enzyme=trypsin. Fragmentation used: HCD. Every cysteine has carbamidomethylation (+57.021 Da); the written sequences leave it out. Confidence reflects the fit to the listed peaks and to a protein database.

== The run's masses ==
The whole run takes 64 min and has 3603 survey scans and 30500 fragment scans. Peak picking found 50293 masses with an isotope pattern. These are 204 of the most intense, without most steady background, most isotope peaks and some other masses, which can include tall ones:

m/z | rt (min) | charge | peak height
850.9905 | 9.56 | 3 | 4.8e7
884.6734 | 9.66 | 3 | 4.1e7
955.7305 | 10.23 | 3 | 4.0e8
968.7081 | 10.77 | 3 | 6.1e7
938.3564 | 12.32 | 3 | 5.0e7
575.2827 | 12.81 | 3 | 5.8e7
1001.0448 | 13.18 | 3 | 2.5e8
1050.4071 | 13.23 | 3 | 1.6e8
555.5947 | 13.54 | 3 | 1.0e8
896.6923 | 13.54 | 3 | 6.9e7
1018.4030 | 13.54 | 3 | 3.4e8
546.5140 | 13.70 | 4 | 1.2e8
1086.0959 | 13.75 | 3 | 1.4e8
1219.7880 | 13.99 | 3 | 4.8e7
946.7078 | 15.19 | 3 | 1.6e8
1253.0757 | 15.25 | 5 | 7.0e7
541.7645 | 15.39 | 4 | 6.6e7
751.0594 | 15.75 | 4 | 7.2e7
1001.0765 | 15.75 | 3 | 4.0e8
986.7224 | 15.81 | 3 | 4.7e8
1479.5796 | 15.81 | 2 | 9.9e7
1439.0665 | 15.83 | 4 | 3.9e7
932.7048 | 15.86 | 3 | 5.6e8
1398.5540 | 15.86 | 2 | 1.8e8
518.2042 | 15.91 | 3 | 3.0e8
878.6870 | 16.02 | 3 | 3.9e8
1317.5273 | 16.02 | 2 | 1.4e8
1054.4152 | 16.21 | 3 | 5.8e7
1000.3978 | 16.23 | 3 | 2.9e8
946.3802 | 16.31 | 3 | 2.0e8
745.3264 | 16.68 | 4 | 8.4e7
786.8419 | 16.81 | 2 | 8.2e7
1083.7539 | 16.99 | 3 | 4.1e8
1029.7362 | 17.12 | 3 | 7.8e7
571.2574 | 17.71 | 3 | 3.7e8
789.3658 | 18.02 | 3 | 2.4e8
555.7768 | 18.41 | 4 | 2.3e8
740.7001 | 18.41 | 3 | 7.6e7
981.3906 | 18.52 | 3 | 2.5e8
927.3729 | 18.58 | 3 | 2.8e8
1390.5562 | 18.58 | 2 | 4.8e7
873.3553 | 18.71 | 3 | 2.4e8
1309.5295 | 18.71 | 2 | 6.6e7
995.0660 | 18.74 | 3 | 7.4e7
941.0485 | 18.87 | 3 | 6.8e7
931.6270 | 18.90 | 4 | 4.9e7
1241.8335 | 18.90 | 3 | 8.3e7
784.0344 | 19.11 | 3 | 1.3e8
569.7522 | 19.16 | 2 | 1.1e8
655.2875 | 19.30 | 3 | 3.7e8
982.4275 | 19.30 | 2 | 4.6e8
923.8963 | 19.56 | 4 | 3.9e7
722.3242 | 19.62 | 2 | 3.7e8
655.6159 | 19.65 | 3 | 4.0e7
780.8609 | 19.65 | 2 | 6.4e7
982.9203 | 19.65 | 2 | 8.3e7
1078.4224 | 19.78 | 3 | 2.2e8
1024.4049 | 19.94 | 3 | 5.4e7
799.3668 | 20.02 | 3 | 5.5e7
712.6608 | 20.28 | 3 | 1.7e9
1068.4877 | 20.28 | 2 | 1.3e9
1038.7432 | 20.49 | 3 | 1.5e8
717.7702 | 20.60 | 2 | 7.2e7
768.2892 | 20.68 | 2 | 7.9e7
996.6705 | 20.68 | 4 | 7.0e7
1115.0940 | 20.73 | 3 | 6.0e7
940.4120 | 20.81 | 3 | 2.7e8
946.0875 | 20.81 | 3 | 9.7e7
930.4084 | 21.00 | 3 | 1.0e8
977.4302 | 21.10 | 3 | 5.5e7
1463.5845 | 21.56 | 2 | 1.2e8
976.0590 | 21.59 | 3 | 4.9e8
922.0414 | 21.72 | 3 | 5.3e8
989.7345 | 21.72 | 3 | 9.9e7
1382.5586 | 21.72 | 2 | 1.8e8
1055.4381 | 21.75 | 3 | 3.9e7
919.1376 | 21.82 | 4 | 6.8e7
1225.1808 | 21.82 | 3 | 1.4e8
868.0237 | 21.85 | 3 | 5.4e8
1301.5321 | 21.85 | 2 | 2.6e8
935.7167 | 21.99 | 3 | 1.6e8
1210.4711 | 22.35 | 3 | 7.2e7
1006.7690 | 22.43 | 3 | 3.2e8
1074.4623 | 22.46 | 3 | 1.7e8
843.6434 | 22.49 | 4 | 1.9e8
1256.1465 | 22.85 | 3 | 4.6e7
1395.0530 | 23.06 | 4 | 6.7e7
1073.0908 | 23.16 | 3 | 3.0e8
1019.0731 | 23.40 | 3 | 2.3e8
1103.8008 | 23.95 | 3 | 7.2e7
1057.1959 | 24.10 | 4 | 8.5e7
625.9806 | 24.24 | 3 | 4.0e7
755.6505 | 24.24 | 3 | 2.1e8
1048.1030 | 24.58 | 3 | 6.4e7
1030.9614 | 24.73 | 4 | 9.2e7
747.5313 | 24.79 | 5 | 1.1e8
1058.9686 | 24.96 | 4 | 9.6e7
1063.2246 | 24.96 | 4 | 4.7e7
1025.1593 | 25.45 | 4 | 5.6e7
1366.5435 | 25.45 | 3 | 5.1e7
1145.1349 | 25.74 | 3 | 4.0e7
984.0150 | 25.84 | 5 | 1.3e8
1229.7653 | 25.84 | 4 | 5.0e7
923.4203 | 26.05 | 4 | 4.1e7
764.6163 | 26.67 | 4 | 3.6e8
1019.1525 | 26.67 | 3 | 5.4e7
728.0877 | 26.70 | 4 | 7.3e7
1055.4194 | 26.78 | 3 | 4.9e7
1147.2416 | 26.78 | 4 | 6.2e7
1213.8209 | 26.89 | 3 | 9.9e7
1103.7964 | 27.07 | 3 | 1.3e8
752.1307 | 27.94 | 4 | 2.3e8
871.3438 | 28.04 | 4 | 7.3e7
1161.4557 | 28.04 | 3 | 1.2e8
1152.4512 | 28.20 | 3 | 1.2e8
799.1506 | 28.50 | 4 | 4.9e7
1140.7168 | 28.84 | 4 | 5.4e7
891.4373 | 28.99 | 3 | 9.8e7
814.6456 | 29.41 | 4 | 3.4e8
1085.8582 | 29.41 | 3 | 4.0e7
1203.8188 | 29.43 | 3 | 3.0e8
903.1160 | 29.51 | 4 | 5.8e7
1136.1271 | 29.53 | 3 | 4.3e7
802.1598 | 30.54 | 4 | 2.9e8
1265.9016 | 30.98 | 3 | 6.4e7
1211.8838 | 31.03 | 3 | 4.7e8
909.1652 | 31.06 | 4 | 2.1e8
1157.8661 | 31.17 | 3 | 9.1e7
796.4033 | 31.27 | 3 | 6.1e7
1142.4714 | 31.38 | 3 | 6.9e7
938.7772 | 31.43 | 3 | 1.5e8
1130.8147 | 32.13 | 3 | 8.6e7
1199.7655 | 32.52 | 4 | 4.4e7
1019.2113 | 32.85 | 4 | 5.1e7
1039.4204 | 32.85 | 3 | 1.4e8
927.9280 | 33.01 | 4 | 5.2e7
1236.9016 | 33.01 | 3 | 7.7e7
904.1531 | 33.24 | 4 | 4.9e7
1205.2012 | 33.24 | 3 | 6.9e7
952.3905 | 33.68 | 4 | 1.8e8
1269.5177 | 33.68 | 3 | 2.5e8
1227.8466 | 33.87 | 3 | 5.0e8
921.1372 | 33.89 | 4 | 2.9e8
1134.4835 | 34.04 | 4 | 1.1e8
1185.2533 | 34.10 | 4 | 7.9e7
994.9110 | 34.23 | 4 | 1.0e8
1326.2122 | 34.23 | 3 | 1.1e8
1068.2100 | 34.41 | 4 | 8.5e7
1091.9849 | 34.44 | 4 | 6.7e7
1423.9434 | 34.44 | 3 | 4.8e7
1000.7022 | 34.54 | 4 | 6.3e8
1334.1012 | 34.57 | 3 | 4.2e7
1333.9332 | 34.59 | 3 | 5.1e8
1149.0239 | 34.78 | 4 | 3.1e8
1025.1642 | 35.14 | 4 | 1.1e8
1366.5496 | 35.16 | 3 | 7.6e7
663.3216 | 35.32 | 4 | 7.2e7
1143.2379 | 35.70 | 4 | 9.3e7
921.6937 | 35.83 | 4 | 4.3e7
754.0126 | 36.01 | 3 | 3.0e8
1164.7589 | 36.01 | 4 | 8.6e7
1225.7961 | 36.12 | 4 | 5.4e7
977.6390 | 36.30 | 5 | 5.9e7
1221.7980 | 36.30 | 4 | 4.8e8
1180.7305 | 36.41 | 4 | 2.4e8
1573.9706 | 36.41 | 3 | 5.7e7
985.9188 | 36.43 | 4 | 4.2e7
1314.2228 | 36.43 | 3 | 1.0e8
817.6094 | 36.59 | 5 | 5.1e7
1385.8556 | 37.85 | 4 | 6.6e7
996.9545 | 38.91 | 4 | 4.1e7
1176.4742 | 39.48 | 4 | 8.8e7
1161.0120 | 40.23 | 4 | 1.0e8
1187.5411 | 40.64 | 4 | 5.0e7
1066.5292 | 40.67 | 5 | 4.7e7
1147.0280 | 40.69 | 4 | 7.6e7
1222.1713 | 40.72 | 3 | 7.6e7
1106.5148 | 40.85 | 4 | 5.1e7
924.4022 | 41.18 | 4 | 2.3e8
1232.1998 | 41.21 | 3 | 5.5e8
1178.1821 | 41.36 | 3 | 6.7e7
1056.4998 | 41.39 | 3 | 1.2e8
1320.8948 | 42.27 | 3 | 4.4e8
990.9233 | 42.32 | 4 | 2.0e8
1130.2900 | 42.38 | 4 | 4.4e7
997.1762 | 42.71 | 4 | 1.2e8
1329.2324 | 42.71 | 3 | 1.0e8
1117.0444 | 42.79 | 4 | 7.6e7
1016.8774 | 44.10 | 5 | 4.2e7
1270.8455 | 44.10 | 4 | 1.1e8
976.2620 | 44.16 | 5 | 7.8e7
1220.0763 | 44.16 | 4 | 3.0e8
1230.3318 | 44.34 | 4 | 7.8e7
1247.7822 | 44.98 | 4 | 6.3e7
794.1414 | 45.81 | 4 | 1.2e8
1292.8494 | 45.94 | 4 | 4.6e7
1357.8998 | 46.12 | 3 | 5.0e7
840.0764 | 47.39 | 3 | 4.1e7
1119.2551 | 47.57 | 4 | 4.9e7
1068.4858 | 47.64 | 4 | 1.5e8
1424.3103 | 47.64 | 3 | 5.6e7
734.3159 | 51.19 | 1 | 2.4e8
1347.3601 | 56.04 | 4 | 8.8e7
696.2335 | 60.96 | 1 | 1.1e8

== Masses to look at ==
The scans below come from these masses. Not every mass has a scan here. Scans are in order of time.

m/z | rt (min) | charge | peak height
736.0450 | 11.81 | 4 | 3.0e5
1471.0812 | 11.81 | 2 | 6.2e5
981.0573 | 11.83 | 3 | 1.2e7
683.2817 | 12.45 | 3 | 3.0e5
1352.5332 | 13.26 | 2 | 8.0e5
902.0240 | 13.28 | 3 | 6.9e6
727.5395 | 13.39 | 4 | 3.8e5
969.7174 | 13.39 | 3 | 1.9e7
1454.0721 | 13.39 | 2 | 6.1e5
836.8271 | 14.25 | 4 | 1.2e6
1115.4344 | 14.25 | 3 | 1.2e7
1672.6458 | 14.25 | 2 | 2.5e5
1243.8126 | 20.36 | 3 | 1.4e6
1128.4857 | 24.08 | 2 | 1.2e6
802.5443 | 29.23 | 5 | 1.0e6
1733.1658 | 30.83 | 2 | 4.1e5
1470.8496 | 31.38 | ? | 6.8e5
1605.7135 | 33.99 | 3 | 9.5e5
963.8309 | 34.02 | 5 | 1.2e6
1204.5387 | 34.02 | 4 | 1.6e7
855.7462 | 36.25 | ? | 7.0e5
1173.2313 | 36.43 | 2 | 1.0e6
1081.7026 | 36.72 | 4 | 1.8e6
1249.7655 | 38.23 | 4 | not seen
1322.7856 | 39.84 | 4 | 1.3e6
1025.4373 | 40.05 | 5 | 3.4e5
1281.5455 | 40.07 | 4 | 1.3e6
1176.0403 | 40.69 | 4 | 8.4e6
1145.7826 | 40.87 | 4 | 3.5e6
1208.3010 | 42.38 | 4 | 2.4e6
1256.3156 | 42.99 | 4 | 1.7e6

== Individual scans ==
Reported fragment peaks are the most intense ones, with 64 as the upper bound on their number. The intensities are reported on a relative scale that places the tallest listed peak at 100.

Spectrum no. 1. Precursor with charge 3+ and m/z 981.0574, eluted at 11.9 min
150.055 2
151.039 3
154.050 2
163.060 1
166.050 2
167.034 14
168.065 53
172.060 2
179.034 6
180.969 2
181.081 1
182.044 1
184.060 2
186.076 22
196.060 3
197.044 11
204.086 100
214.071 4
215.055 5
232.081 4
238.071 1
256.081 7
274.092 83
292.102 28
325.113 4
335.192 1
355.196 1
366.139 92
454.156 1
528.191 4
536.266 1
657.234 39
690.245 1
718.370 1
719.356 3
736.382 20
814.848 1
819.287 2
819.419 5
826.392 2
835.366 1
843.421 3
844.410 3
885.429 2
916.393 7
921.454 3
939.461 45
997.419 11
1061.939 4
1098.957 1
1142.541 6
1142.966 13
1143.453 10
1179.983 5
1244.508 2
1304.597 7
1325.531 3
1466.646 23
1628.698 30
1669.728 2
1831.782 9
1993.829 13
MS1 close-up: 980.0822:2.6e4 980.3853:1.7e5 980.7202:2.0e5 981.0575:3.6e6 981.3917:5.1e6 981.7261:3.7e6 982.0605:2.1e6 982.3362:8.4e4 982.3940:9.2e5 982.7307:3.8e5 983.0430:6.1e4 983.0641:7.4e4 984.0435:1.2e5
Assignments: {"335.19": "y3 +STK", "536.27": "y5 +SN", "168.07": "oxonium HexNAc-2H2O", "186.08": "oxonium HexNAc-H2O", "204.09": "oxonium HexNAc", "274.09": "oxonium NeuAc-H2O", "292.10": "oxonium NeuAc", "366.14": "oxonium HexHexNAc", "528.19": "oxonium Hex2HexNAc", "657.23": "oxonium HexHexNAcNeuAc", "736.38": "Y0", "814.85": "Y5²⁺", "939.46": "Y1", "1142.54": "Y2", "1304.60": "Y3", "1466.65": "Y4", "1628.70": "Y5"}
Likeliest peptide: LSSN[Glycan:HexNAc4Hex5NeuAc2]STK (confidence 90%)

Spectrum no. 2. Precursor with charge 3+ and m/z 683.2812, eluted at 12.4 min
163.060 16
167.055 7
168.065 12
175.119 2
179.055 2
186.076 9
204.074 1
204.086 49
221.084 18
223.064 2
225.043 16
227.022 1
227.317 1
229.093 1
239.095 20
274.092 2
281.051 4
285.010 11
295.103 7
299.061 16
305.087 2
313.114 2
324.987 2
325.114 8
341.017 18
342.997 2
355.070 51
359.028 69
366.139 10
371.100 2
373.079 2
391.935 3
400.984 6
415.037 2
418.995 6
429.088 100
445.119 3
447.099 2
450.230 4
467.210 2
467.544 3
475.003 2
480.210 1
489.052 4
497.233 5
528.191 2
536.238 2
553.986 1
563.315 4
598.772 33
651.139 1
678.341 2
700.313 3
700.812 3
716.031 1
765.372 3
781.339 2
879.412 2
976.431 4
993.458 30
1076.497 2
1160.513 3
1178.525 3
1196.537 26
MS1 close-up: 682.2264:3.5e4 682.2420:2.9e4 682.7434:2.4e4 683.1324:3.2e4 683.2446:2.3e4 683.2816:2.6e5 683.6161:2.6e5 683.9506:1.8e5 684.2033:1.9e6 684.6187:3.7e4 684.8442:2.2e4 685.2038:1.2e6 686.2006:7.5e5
Assignments: {"175.12": "y1 +R", "450.23": "y4 +SST", "563.32": "y5 +I", "678.34": "y6 +D", "765.37": "y7 +S", "879.41": "y8 +N", "229.09": "b2 +NN", "168.07": "oxonium HexNAc-2H2O", "186.08": "oxonium HexNAc-H2O", "204.09": "oxonium HexNAc", "366.14": "oxonium HexHexNAc", "467.21": "Y2³⁺", "497.23": "Y0²⁺", "528.19": "oxonium Hex2HexNAc", "598.77": "Y1²⁺", "700.31": "Y2²⁺", "781.34": "Y3²⁺", "993.46": "Y0", "1196.54": "Y1", "467.54": "Y2³⁺ M+1", "700.81": "Y2²⁺ M+1"}
Likeliest peptide: N[Glycan:HexNAc2Hex4]NSDISSTR (confidence 90%)

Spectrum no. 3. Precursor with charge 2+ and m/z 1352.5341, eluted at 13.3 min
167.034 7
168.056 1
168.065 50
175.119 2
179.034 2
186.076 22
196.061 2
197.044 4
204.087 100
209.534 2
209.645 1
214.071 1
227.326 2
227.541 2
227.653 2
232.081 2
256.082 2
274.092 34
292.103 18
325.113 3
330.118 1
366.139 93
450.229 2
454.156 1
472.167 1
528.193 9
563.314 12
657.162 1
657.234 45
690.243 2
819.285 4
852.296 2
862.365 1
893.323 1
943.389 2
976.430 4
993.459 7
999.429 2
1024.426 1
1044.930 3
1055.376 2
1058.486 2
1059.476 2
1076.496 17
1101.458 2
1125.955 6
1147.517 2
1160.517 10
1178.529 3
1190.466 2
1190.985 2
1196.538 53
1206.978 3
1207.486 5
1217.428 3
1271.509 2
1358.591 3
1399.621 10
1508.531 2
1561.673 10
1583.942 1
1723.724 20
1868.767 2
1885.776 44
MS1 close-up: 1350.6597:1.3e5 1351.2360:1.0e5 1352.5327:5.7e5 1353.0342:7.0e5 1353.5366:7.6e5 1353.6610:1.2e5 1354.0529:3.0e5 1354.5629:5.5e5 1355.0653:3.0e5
Assignments: {"175.12": "y1 +R", "450.23": "y4 +SST", "563.31": "y5 +I", "168.07": "oxonium HexNAc-2H2O", "186.08": "oxonium HexNAc-H2O", "204.09": "oxonium HexNAc", "274.09": "oxonium NeuAc-H2O", "292.10": "oxonium NeuAc", "366.14": "oxonium HexHexNAc", "528.19": "oxonium Hex2HexNAc", "657.23": "oxonium HexHexNAcNeuAc", "862.37": "Y4²⁺", "943.39": "Y5²⁺", "993.46": "Y0", "1196.54": "Y1", "1399.62": "Y2", "1561.67": "Y3", "1723.72": "Y4", "1885.78": "Y5"}
Likeliest peptide: N[Glycan:HexNAc3Hex5NeuAc1]NSDISSTR (confidence 90%)

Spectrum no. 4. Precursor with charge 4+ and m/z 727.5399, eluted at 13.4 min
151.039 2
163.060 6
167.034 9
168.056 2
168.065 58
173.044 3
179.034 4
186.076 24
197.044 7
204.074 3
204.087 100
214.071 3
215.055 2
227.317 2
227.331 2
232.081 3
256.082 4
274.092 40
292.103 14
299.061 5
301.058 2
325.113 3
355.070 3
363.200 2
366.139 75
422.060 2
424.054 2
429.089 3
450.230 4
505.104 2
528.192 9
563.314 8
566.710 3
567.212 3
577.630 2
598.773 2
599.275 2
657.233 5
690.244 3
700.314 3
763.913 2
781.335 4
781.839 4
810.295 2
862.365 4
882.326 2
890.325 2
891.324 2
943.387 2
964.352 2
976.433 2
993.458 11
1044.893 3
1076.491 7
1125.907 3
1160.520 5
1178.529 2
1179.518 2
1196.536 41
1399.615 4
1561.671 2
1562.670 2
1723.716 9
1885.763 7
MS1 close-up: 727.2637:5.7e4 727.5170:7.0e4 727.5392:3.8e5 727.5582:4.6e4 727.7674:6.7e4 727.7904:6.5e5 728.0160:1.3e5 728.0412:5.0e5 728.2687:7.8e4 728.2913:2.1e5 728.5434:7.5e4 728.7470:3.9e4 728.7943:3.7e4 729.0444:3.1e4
Assignments: {"363.20": "y3 +STR", "450.23": "y4 +S", "563.31": "y5 +I", "168.07": "oxonium HexNAc-2H2O", "186.08": "oxonium HexNAc-H2O", "204.09": "oxonium HexNAc", "274.09": "oxonium NeuAc-H2O", "292.10": "oxonium NeuAc", "366.14": "oxonium HexHexNAc", "528.19": "oxonium Hex2HexNAc", "598.77": "Y1²⁺", "657.23": "oxonium HexHexNAcNeuAc", "700.31": "Y2²⁺", "781.34": "Y3²⁺", "862.37": "Y4²⁺", "943.39": "Y5²⁺", "993.46": "Y0", "1196.54": "Y1", "1399.62": "Y2", "1561.67": "Y3", "1723.72": "Y4", "1885.76": "Y5", "599.28": "Y1²⁺ M+1", "781.84": "Y3²⁺ M+1", "1562.67": "Y3 M+1"}
Likeliest peptide: N[Glycan:HexNAc4Hex5NeuAc1]NSDISSTR (confidence 90%)

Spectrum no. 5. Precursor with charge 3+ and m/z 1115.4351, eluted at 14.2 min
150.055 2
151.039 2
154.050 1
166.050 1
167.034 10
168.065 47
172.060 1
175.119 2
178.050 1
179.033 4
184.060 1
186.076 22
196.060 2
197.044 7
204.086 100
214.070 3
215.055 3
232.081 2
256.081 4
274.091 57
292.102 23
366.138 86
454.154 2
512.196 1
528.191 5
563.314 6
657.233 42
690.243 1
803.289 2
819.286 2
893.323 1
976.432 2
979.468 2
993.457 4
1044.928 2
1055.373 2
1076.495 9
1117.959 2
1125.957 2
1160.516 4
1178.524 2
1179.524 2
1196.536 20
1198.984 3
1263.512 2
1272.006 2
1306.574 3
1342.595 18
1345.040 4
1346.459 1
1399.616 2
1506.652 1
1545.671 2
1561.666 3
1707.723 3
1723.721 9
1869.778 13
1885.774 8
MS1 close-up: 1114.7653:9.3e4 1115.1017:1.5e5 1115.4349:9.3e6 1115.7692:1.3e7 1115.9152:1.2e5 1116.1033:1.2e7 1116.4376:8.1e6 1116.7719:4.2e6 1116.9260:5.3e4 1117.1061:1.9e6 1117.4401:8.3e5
Assignments: {"175.12": "y1 +R", "563.31": "y5", "168.07": "oxonium HexNAc-2H2O", "186.08": "oxonium HexNAc-H2O", "204.09": "oxonium HexNAc", "274.09": "oxonium NeuAc-H2O", "292.10": "oxonium NeuAc", "366.14": "oxonium HexHexNAc", "512.20": "oxonium HexHexNAcFuc", "528.19": "oxonium Hex2HexNAc", "657.23": "oxonium HexHexNAcNeuAc", "993.46": "Y0", "1196.54": "Y1", "1342.60": "Y1+Fuc", "1399.62": "Y2", "1545.67": "Y2+Fuc", "1561.67": "Y3", "1723.72": "Y4", "1885.77": "Y5"}
Likeliest peptide: N[Glycan:HexNAc4Hex5Fuc1NeuAc2]NSDISSTR (confidence 90%)

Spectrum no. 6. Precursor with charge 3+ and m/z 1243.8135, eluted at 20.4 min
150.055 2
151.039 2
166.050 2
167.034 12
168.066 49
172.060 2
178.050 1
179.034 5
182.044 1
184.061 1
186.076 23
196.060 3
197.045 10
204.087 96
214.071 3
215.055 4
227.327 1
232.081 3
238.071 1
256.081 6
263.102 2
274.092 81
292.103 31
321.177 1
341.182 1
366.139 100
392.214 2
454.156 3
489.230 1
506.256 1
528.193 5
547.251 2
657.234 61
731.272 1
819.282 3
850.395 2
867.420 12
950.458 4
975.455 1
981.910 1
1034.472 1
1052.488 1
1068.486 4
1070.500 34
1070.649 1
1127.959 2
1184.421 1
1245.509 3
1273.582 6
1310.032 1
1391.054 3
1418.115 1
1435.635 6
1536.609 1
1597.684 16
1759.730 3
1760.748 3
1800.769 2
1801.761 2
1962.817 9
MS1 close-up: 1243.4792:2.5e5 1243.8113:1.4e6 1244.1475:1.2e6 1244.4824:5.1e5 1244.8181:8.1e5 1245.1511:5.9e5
Assignments: {"321.18": "y3 +SSK", "392.21": "y4 +A", "506.26": "y5 +N", "263.10": "b2 +DF", "547.25": "b5 +VNA", "489.23": "y5-NH3", "168.07": "oxonium HexNAc-2H2O", "186.08": "oxonium HexNAc-H2O", "204.09": "oxonium HexNAc", "274.09": "oxonium NeuAc-H2O", "292.10": "oxonium NeuAc", "366.14": "oxonium HexHexNAc", "528.19": "oxonium Hex2HexNAc", "657.23": "oxonium HexHexNAcNeuAc", "867.42": "Y0", "1070.50": "Y1", "1273.58": "Y2", "1435.64": "Y3", "1597.68": "Y4", "1759.73": "Y5", "1760.75": "Y5 M+1"}
Likeliest peptide: DFVN[Glycan:HexNAc5Hex6NeuAc3]ASSK selected as M+1 (confidence 90%)

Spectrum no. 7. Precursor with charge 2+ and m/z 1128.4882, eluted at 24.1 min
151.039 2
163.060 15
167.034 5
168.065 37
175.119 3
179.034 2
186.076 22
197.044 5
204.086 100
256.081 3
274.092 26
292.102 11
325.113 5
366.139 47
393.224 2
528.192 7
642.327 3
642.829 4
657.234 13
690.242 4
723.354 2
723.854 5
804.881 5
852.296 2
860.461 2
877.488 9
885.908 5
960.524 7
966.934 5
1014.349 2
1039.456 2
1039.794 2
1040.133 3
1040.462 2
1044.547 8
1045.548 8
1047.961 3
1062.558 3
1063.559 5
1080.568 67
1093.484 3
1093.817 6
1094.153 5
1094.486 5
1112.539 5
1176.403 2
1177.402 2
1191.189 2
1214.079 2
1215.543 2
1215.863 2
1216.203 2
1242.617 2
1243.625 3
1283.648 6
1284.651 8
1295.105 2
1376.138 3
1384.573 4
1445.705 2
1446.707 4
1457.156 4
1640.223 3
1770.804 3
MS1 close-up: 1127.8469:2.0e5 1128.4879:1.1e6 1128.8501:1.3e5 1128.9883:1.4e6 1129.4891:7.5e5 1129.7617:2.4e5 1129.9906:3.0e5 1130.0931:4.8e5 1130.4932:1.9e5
Assignments: {"175.12": "y1 +R", "393.22": "y3 +AF", "168.07": "oxonium HexNAc-2H2O", "186.08": "oxonium HexNAc-H2O", "204.09": "oxonium HexNAc", "366.14": "oxonium HexHexNAc", "528.19": "oxonium Hex2HexNAc", "642.33": "Y2²⁺", "723.35": "Y3²⁺", "877.49": "Y0", "1080.57": "Y1", "1283.65": "Y2", "1445.71": "Y3", "642.83": "Y2²⁺ M+1", "1284.65": "Y2 M+1"}
Likeliest peptide: NGTLVAFR plus an N-glycan near 1378 Da; its composition is open (confidence 90%)

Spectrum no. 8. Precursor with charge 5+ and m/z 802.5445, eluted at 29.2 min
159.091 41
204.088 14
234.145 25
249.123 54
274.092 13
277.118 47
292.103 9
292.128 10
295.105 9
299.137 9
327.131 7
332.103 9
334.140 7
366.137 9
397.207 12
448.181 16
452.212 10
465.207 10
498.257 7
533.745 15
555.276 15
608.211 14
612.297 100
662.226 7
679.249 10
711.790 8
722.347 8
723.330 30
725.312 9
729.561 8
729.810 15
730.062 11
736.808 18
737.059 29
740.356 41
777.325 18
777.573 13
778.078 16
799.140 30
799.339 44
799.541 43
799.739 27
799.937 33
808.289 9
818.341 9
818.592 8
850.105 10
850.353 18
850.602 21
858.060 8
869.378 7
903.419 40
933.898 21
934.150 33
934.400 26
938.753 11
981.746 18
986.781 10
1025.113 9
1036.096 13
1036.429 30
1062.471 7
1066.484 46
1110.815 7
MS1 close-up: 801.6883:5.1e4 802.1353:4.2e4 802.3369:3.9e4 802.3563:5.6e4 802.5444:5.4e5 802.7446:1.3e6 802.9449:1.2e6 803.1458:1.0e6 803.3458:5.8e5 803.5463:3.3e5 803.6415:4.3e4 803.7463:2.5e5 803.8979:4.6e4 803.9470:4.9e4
Assignments: {"234.15": "y2 +SK", "397.21": "y3 +Y", "498.26": "y4 +T", "555.28": "y5 +G", "612.30": "y6 +G", "740.36": "y7 +Q", "903.42": "y8 +Y", "452.21": "y8²⁺", "1066.48": "y9 +Y", "533.75": "y9²⁺", "938.75": "y24³⁺", "986.78": "y26³⁺ +GS", "1025.11": "y27³⁺ +D", "1110.82": "y29³⁺ +EQ", "277.12": "b2 +FE", "334.14": "b3 +G", "448.18": "b4 +N", "608.21": "b5 +C", "679.25": "b6 +A", "808.29": "b7 +E", "981.75": "b26³⁺", "1036.10": "b27³⁺ +Y", "722.35": "y7-H2O", "723.33": "y7-NH3", "662.23": "b6-NH3", "249.12": "a2", "799.14": "precursor-NH3⁵⁺", "292.13": "int(YQ)", "299.14": "int(YY-CO)", "327.13": "int(YY)", "332.10": "int(GNC)", "159.09": "imm. W", "799.34": "precursor-NH3⁵⁺ M+1", "799.54": "precursor-NH3⁵⁺ M+2", "799.74": "precursor-NH3⁵⁺ M+3", "1036.43": "b27³⁺ M+1"}
Likeliest peptide: FEGNCAEQDGSGWWMNKCHAGHLNGVYYQGGTYSK (confidence 99%)

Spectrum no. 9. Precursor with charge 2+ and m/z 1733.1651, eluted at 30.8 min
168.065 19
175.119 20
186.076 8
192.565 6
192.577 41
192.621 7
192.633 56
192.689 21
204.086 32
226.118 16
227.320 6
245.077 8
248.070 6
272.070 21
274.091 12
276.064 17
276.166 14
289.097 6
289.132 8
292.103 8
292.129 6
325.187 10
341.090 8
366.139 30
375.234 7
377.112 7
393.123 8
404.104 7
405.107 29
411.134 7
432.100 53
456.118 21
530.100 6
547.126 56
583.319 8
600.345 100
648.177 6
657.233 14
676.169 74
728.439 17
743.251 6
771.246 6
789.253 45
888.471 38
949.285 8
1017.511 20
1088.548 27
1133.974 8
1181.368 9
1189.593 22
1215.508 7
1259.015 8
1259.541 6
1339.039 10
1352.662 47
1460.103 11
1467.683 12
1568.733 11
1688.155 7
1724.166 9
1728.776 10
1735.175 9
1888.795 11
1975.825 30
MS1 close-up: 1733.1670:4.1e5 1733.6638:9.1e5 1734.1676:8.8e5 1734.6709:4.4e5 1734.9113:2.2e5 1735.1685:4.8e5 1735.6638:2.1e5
Assignments: {"175.12": "y1 +R", "276.17": "y2 +T", "375.23": "y3 +V", "600.35": "y5 +PQ", "728.44": "y6 +K", "888.47": "y7 +C", "1017.51": "y8 +E", "1088.55": "y9 +A", "1189.59": "y10 +T", "1352.66": "y11 +Y", "1467.68": "y12 +D", "1568.73": "y13 +T", "1728.78": "y14 +C", "1888.80": "y15 +C", "1975.83": "y16 +S", "1133.97": "y18²⁺ +YQ", "1215.51": "y19²⁺ +Y", "1259.02": "y20²⁺ +S", "1339.04": "y21²⁺ +C", "1460.10": "y23²⁺ +EL", "272.07": "b2 +CQ[Ammonia-loss]", "432.10": "b3 +C", "547.13": "b4 +D", "676.17": "b5 +E", "789.25": "b6 +L", "949.29": "b7 +C", "583.32": "y5-NH3", "530.10": "b4-NH3", "771.25": "b6-H2O", "1181.37": "b9-H2O", "404.10": "a3", "648.18": "a5", "1724.17": "precursor-H2O²⁺", "226.12": "int(PQ)", "245.08": "int(DE)", "248.07": "int(CS)", "276.06": "int(CD)", "289.13": "int(CK)", "292.13": "int(YQ)", "325.19": "int(PQV)", "377.11": "int(CTD)", "393.12": "int(CSY-H2O)", "405.11": "int(CDE)", "411.13": "int(CSY)"}
Likeliest peptide: CQ[Ammonia-loss]CDELCSYYQSCCTDYTAECKPQVTR (confidence 75%)

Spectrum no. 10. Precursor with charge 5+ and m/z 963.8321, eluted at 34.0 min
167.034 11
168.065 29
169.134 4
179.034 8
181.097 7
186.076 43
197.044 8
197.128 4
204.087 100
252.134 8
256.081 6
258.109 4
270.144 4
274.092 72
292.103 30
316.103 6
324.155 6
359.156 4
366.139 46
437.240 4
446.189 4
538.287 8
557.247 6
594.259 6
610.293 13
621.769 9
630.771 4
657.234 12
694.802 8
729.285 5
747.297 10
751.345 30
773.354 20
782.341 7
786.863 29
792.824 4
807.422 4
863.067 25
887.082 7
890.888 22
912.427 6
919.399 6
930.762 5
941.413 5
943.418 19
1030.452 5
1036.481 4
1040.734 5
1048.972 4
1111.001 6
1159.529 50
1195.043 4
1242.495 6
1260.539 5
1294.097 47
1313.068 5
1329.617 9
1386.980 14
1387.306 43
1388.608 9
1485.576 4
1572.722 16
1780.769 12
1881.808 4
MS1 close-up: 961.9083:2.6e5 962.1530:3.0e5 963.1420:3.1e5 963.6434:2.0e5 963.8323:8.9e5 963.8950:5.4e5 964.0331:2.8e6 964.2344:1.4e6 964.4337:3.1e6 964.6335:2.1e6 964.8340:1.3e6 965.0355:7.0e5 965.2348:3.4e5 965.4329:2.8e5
Assignments: {"610.29": "y5", "782.34": "y7 +GD", "919.40": "y8 +H", "1242.50": "y10 +CY", "1485.58": "y12 +QD", "792.82": "y13²⁺ +V", "1780.77": "y15 +PV", "890.89": "y15²⁺", "594.26": "y15³⁺", "1881.81": "y16 +T", "941.41": "y16²⁺", "1111.00": "y19²⁺ +PEL", "1159.53": "y20²⁺ +P", "773.35": "y20³⁺", "1195.04": "y21²⁺ +A", "1294.10": "y23²⁺ +PT", "863.07": "y23³⁺", "1329.62": "y24²⁺ +A", "747.30": "b7", "943.42": "b9 +PV", "1030.45": "b10 +S", "1260.54": "b12 +TE", "1388.61": "b13 +Q", "1572.72": "b15 +LA", "729.29": "b7-H2O", "168.07": "oxonium HexNAc-2H2O", "186.08": "oxonium HexNAc-H2O", "204.09": "oxonium HexNAc", "274.09": "oxonium NeuAc-H2O", "292.10": "oxonium NeuAc", "366.14": "oxonium HexHexNAc", "657.23": "oxonium HexHexNAcNeuAc", "1386.98": "Y0³⁺", "169.13": "int(PV-CO)", "197.13": "int(PV)", "252.13": "int(APT-H2O)", "258.11": "int(EQ)", "270.14": "int(APT)", "324.16": "int(PPE)", "359.16": "int(TEQ)", "437.24": "int(PPEL)", "446.19": "int(STEQ)", "538.29": "int(PPELT)", "1387.31": "Y0³⁺ M+1"}
Likeliest peptide: IPSCDSSPVSTEQLAPTAPPELTPVVQDCYHGDGQSYR plus O-linked sugar of composition HexNAc1Hex1NeuAc1 (+656.228 Da), site not determined (confidence 90%)

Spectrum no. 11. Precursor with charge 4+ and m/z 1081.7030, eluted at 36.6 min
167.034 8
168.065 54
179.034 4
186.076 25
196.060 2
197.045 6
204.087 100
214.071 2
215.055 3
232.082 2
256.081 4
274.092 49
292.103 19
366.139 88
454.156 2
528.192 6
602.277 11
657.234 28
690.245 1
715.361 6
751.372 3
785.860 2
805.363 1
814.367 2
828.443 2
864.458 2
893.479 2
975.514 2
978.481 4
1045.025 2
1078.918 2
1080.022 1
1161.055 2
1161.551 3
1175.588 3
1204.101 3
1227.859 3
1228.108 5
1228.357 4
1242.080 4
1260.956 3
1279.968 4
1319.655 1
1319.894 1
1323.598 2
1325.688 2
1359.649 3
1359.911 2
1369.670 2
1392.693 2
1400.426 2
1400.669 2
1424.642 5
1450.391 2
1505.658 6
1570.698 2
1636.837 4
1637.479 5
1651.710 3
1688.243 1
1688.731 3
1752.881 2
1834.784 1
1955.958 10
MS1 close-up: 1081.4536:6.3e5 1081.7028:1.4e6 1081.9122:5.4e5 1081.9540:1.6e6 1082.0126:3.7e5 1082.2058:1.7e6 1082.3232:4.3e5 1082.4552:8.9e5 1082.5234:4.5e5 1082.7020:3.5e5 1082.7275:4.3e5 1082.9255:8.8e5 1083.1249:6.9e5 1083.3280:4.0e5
Assignments: {"602.28": "y5", "715.36": "y6 +L", "828.44": "y7 +I", "975.51": "y8 +F", "168.07": "oxonium HexNAc-2H2O", "186.08": "oxonium HexNAc-H2O", "204.09": "oxonium HexNAc", "274.09": "oxonium NeuAc-H2O", "292.10": "oxonium NeuAc", "366.14": "oxonium HexHexNAc", "528.19": "oxonium Hex2HexNAc", "657.23": "oxonium HexHexNAcNeuAc", "978.48": "Y1²⁺", "1080.02": "Y2²⁺", "1161.06": "Y3²⁺", "1242.08": "Y4²⁺", "1752.88": "Y0", "1955.96": "Y1", "1161.55": "Y3²⁺ M+1"}
Likeliest peptide: YTGN[Glycan:HexNAc5Hex6NeuAc2]ASALFILPDQDK selected as M+1 (confidence 90%)

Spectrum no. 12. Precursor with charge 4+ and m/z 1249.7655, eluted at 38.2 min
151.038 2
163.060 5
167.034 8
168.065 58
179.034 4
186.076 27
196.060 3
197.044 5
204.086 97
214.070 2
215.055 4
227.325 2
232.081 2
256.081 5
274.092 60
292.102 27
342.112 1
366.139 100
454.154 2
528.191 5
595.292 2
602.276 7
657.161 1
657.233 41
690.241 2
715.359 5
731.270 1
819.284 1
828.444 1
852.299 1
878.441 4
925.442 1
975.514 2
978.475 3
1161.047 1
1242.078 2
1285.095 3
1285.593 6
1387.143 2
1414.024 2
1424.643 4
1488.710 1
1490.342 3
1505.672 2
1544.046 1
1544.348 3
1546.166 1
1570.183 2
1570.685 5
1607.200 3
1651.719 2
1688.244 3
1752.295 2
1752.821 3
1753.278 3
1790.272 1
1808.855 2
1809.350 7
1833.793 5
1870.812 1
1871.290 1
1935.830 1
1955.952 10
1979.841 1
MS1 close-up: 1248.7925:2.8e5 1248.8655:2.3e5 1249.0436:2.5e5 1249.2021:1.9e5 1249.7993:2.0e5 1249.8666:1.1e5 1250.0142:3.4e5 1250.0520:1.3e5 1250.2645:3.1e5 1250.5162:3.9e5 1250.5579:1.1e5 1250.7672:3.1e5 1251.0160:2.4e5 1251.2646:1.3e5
Assignments: {"602.28": "y5", "715.36": "y6 +L", "828.44": "y7 +I", "975.51": "y8 +F", "925.44": "b9", "168.07": "oxonium HexNAc-2H2O", "186.08": "oxonium HexNAc-H2O", "204.09": "oxonium HexNAc", "274.09": "oxonium NeuAc-H2O", "292.10": "oxonium NeuAc", "366.14": "oxonium HexHexNAc", "528.19": "oxonium Hex2HexNAc", "657.23": "oxonium HexHexNAcNeuAc", "978.48": "Y1²⁺", "1161.05": "Y3²⁺", "1242.08": "Y4²⁺", "1955.95": "Y1"}
Likeliest peptide: YTGNASALFILPDQDK carrying about 3243 Da of N-glycan of unsettled composition (confidence 90%)

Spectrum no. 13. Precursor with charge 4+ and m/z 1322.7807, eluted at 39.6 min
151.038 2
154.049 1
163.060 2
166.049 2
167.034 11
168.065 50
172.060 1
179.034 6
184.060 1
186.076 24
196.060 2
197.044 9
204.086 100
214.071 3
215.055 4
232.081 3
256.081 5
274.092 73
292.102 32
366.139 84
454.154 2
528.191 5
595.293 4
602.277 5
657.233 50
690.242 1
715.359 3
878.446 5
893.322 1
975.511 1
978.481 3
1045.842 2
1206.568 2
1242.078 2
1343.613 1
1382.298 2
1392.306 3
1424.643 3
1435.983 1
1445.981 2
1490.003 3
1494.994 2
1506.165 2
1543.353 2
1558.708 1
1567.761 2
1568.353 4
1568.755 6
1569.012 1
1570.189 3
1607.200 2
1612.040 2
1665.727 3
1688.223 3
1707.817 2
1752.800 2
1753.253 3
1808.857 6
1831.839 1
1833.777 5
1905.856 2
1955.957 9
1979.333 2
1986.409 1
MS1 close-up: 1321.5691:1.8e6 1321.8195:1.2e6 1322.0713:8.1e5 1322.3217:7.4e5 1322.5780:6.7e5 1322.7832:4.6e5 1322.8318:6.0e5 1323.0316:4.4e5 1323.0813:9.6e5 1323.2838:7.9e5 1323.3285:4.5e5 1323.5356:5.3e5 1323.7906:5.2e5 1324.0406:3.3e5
Assignments: {"602.28": "y5", "715.36": "y6 +L", "975.51": "y8 +FI", "168.07": "oxonium HexNAc-2H2O", "186.08": "oxonium HexNAc-H2O", "204.09": "oxonium HexNAc", "274.09": "oxonium NeuAc-H2O", "292.10": "oxonium NeuAc", "366.14": "oxonium HexHexNAc", "528.19": "oxonium Hex2HexNAc", "657.23": "oxonium HexHexNAcNeuAc", "978.48": "Y1²⁺", "1242.08": "Y4²⁺", "1955.96": "Y1"}
Likeliest peptide: YTGNASALFILPDQDK, glycosylated (about 3535 Da of glycan, composition uncertain) (confidence 90%)

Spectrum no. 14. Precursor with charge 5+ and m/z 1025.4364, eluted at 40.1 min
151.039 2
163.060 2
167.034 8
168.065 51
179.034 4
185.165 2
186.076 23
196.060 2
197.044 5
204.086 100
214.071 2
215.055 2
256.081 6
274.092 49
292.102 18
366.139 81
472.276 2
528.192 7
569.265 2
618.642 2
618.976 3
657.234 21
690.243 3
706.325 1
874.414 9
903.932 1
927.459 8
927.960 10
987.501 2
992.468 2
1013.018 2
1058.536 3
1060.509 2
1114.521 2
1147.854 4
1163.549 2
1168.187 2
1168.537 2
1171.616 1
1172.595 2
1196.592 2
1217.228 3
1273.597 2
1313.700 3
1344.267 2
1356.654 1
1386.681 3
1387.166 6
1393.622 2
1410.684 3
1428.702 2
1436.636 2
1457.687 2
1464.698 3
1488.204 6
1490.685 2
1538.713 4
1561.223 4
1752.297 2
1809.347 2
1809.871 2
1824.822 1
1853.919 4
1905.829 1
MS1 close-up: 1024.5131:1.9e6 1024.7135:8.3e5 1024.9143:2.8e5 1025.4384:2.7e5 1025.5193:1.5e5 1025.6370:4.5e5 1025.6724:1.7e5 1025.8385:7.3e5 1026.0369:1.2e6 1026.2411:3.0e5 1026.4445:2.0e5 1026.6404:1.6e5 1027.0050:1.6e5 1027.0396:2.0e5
Assignments: {"569.27": "y5", "706.33": "y6 +H", "874.41": "y8 +PA", "987.50": "y9 +L", "1058.54": "y10 +A", "1171.62": "y11 +L", "1313.70": "y13 +AA", "1428.70": "y14 +D", "1853.92": "y18", "927.46": "y18²⁺", "618.64": "y18³⁺", "1163.55": "y23-NH3²⁺", "168.07": "oxonium HexNAc-2H2O", "186.08": "oxonium HexNAc-H2O", "204.09": "oxonium HexNAc", "274.09": "oxonium NeuAc-H2O", "292.10": "oxonium NeuAc", "366.14": "oxonium HexHexNAc", "528.19": "oxonium Hex2HexNAc", "657.23": "oxonium HexHexNAcNeuAc", "992.47": "Y1³⁺", "1168.19": "Y4³⁺", "1386.68": "Y0²⁺", "1488.20": "Y1²⁺", "1561.22": "Y1+Fuc²⁺", "618.98": "y18³⁺ M+1", "927.96": "y18²⁺ M+1"}
Likeliest peptide: N[Glycan:HexNAc4Hex5Fuc1NeuAc2]ISDGFDGIPDNVDAALALPAHSYSGR (confidence 90%)

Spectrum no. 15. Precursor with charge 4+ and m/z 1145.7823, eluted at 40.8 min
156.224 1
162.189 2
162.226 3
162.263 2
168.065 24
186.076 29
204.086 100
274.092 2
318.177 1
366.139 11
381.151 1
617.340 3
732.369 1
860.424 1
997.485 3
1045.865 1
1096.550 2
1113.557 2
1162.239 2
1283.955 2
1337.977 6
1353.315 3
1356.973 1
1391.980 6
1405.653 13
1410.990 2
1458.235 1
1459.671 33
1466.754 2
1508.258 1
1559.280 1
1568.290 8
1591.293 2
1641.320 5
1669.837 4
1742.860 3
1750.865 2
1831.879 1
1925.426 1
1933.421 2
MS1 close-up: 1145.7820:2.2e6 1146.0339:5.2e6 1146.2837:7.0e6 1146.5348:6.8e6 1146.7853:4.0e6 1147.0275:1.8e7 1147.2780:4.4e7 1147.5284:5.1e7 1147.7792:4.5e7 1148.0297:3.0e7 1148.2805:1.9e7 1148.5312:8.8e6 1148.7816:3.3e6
Assignments: {"318.18": "y3 +NGK", "617.34": "y5 +WL", "732.37": "y6 +D", "860.42": "y7 +Q", "997.49": "y8 +H", "1096.55": "y9 +V", "168.07": "oxonium HexNAc-2H2O", "186.08": "oxonium HexNAc-H2O", "204.09": "oxonium HexNAc", "366.14": "oxonium HexHexNAc", "1045.87": "Y1³⁺", "1113.56": "Y2³⁺", "1162.24": "Y2+Fuc³⁺", "1466.75": "Y0²⁺", "1568.29": "Y1²⁺", "1641.32": "Y1+Fuc²⁺", "1669.84": "Y2²⁺", "1742.86": "Y2+Fuc²⁺", "1750.87": "Y3²⁺", "1831.88": "Y4²⁺", "381.15": "int(HQD)"}
Likeliest peptide: EEQFN[Glycan:HexNAc5Hex3Fuc1]STFRVVSVLTVVHQDWLNGK (confidence 90%)

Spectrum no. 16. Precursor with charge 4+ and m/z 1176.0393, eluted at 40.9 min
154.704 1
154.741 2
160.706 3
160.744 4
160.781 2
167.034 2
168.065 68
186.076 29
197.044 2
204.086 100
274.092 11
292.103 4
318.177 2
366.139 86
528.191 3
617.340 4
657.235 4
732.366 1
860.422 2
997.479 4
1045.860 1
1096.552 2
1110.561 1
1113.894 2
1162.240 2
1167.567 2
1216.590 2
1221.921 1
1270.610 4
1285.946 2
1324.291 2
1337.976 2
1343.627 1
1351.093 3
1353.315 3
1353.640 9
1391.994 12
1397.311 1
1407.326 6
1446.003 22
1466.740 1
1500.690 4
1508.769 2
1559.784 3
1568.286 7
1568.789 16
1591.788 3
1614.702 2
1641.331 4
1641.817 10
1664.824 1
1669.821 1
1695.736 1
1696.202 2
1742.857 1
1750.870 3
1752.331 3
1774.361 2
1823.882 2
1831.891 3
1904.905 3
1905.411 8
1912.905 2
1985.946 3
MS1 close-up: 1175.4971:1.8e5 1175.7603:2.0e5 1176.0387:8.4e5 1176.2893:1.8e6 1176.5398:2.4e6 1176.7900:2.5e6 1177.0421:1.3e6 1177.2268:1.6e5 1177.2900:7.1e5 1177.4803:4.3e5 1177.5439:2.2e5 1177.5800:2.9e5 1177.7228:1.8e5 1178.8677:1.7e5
Assignments: {"318.18": "y3 +NGK", "617.34": "y5 +WL", "732.37": "y6 +D", "860.42": "y7 +Q", "997.48": "y8 +H", "1096.55": "y9 +V", "168.07": "oxonium HexNAc-2H2O", "186.08": "oxonium HexNAc-H2O", "204.09": "oxonium HexNAc", "366.14": "oxonium HexHexNAc", "528.19": "oxonium Hex2HexNAc", "1045.86": "Y1³⁺", "1162.24": "Y2+Fuc³⁺", "1167.57": "Y3³⁺", "1466.74": "Y0²⁺", "1568.29": "Y1²⁺", "1641.33": "Y1+Fuc²⁺", "1669.82": "Y2²⁺", "1742.86": "Y2+Fuc²⁺", "1831.89": "Y4²⁺", "1912.91": "Y5²⁺", "1568.79": "Y1²⁺ M+1"}
Likeliest peptide: EEQFNSTFRVVSVLTVVHQDWLNGK carrying about 1769 Da of N-glycan of unsettled composition (confidence 90%)

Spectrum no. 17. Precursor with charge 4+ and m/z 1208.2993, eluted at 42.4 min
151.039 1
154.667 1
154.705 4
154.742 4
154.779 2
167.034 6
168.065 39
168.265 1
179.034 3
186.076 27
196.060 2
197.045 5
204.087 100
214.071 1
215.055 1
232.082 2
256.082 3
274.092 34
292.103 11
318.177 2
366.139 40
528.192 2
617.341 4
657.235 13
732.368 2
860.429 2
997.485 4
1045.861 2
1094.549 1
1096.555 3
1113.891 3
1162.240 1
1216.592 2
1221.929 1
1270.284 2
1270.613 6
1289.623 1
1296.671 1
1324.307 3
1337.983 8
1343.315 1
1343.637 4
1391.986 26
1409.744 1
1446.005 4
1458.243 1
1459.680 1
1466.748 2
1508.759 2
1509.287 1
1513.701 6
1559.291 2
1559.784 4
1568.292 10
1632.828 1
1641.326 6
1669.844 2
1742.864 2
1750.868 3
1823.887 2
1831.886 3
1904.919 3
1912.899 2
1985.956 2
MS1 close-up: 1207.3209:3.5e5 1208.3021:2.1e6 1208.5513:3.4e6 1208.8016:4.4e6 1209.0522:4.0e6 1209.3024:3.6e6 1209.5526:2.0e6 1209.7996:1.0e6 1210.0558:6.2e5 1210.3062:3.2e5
Assignments: {"318.18": "y3 +NGK", "617.34": "y5 +WL", "732.37": "y6 +D", "860.43": "y7 +Q", "997.49": "y8 +H", "1096.56": "y9 +V", "1296.67": "y11 +TV", "1409.74": "y12 +L", "168.07": "oxonium HexNAc-2H2O", "186.08": "oxonium HexNAc-H2O", "204.09": "oxonium HexNAc", "274.09": "oxonium NeuAc-H2O", "292.10": "oxonium NeuAc", "366.14": "oxonium HexHexNAc", "528.19": "oxonium Hex2HexNAc", "657.24": "oxonium HexHexNAcNeuAc", "1045.86": "Y1³⁺", "1094.55": "Y1+Fuc³⁺", "1162.24": "Y2+Fuc³⁺", "1466.75": "Y0²⁺", "1568.29": "Y1²⁺", "1641.33": "Y1+Fuc²⁺", "1669.84": "Y2²⁺", "1742.86": "Y2+Fuc²⁺", "1750.87": "Y3²⁺", "1831.89": "Y4²⁺", "1912.90": "Y5²⁺"}
Likeliest peptide: EEQFN[Glycan:HexNAc4Hex4Fuc1NeuAc1]STFRVVSVLTVVHQDWLNGK (confidence 90%)

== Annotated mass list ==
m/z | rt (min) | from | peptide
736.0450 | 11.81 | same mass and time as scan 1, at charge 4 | LSSN[Glycan:HexNAc4Hex5NeuAc2]STK
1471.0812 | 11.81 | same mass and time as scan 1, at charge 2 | LSSN[Glycan:HexNAc4Hex5NeuAc2]STK
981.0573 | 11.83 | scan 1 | LSSN[Glycan:HexNAc4Hex5NeuAc2]STK
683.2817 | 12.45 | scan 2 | N[Glycan:HexNAc2Hex4]NSDISSTR
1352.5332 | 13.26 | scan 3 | N[Glycan:HexNAc3Hex5NeuAc1]NSDISSTR
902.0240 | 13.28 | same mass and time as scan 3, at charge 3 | N[Glycan:HexNAc3Hex5NeuAc1]NSDISSTR
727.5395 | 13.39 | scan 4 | N[Glycan:HexNAc4Hex5NeuAc1]NSDISSTR
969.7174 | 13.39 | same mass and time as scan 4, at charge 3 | N[Glycan:HexNAc4Hex5NeuAc1]NSDISSTR
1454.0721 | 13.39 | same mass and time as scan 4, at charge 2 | N[Glycan:HexNAc4Hex5NeuAc1]NSDISSTR
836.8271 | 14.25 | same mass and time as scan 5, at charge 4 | N[Glycan:HexNAc4Hex5Fuc1NeuAc2]NSDISSTR
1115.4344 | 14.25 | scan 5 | N[Glycan:HexNAc4Hex5Fuc1NeuAc2]NSDISSTR
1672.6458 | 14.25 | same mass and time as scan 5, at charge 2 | N[Glycan:HexNAc4Hex5Fuc1NeuAc2]NSDISSTR
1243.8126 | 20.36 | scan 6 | DFVN[Glycan:HexNAc5Hex6NeuAc3]ASSK selected as M+1
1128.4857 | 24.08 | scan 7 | NGTLVAFR, glycosylated (about 1378 Da of glycan, composition uncertain)
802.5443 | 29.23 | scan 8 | FEGNCAEQDGSGWWMNKCHAGHLNGVYYQGGTYSK
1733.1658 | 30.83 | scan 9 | CQ[Ammonia-loss]CDELCSYYQSCCTDYTAECKPQVTR (uncertain)
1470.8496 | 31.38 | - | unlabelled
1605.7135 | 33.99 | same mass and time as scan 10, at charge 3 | IPSCDSSPVSTEQLAPTAPPELTPVVQDCYHGDGQSYR plus O-linked sugar of composition HexNAc1Hex1NeuAc1 (+656.228 Da), site not determined
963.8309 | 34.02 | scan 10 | IPSCDSSPVSTEQLAPTAPPELTPVVQDCYHGDGQSYR, carrying O-linked sugar of composition HexNAc1Hex1NeuAc1 (+656.228 Da) at an undetermined site
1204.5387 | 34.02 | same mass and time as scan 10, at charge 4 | IPSCDSSPVSTEQLAPTAPPELTPVVQDCYHGDGQSYR plus O-linked sugar of composition HexNAc1Hex1NeuAc1 (+656.228 Da), site not determined
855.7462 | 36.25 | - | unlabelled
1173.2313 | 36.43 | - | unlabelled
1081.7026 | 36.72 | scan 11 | YTGN[Glycan:HexNAc5Hex6NeuAc2]ASALFILPDQDK selected as M+1
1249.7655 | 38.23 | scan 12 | YTGNASALFILPDQDK carrying about 3243 Da of N-glycan of unsettled composition
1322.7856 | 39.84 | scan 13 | YTGNASALFILPDQDK plus an N-glycan near 3535 Da; its composition is open
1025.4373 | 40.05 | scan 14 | N[Glycan:HexNAc4Hex5Fuc1NeuAc2]ISDGFDGIPDNVDAALALPAHSYSGR
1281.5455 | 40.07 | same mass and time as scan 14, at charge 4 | N[Glycan:HexNAc4Hex5Fuc1NeuAc2]ISDGFDGIPDNVDAALALPAHSYSGR
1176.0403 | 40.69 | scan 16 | EEQFNSTFRVVSVLTVVHQDWLNGK carrying about 1769 Da of N-glycan of unsettled composition
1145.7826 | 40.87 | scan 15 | EEQFN[Glycan:HexNAc5Hex3Fuc1]STFRVVSVLTVVHQDWLNGK
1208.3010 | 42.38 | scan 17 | EEQFN[Glycan:HexNAc4Hex4Fuc1NeuAc1]STFRVVSVLTVVHQDWLNGK
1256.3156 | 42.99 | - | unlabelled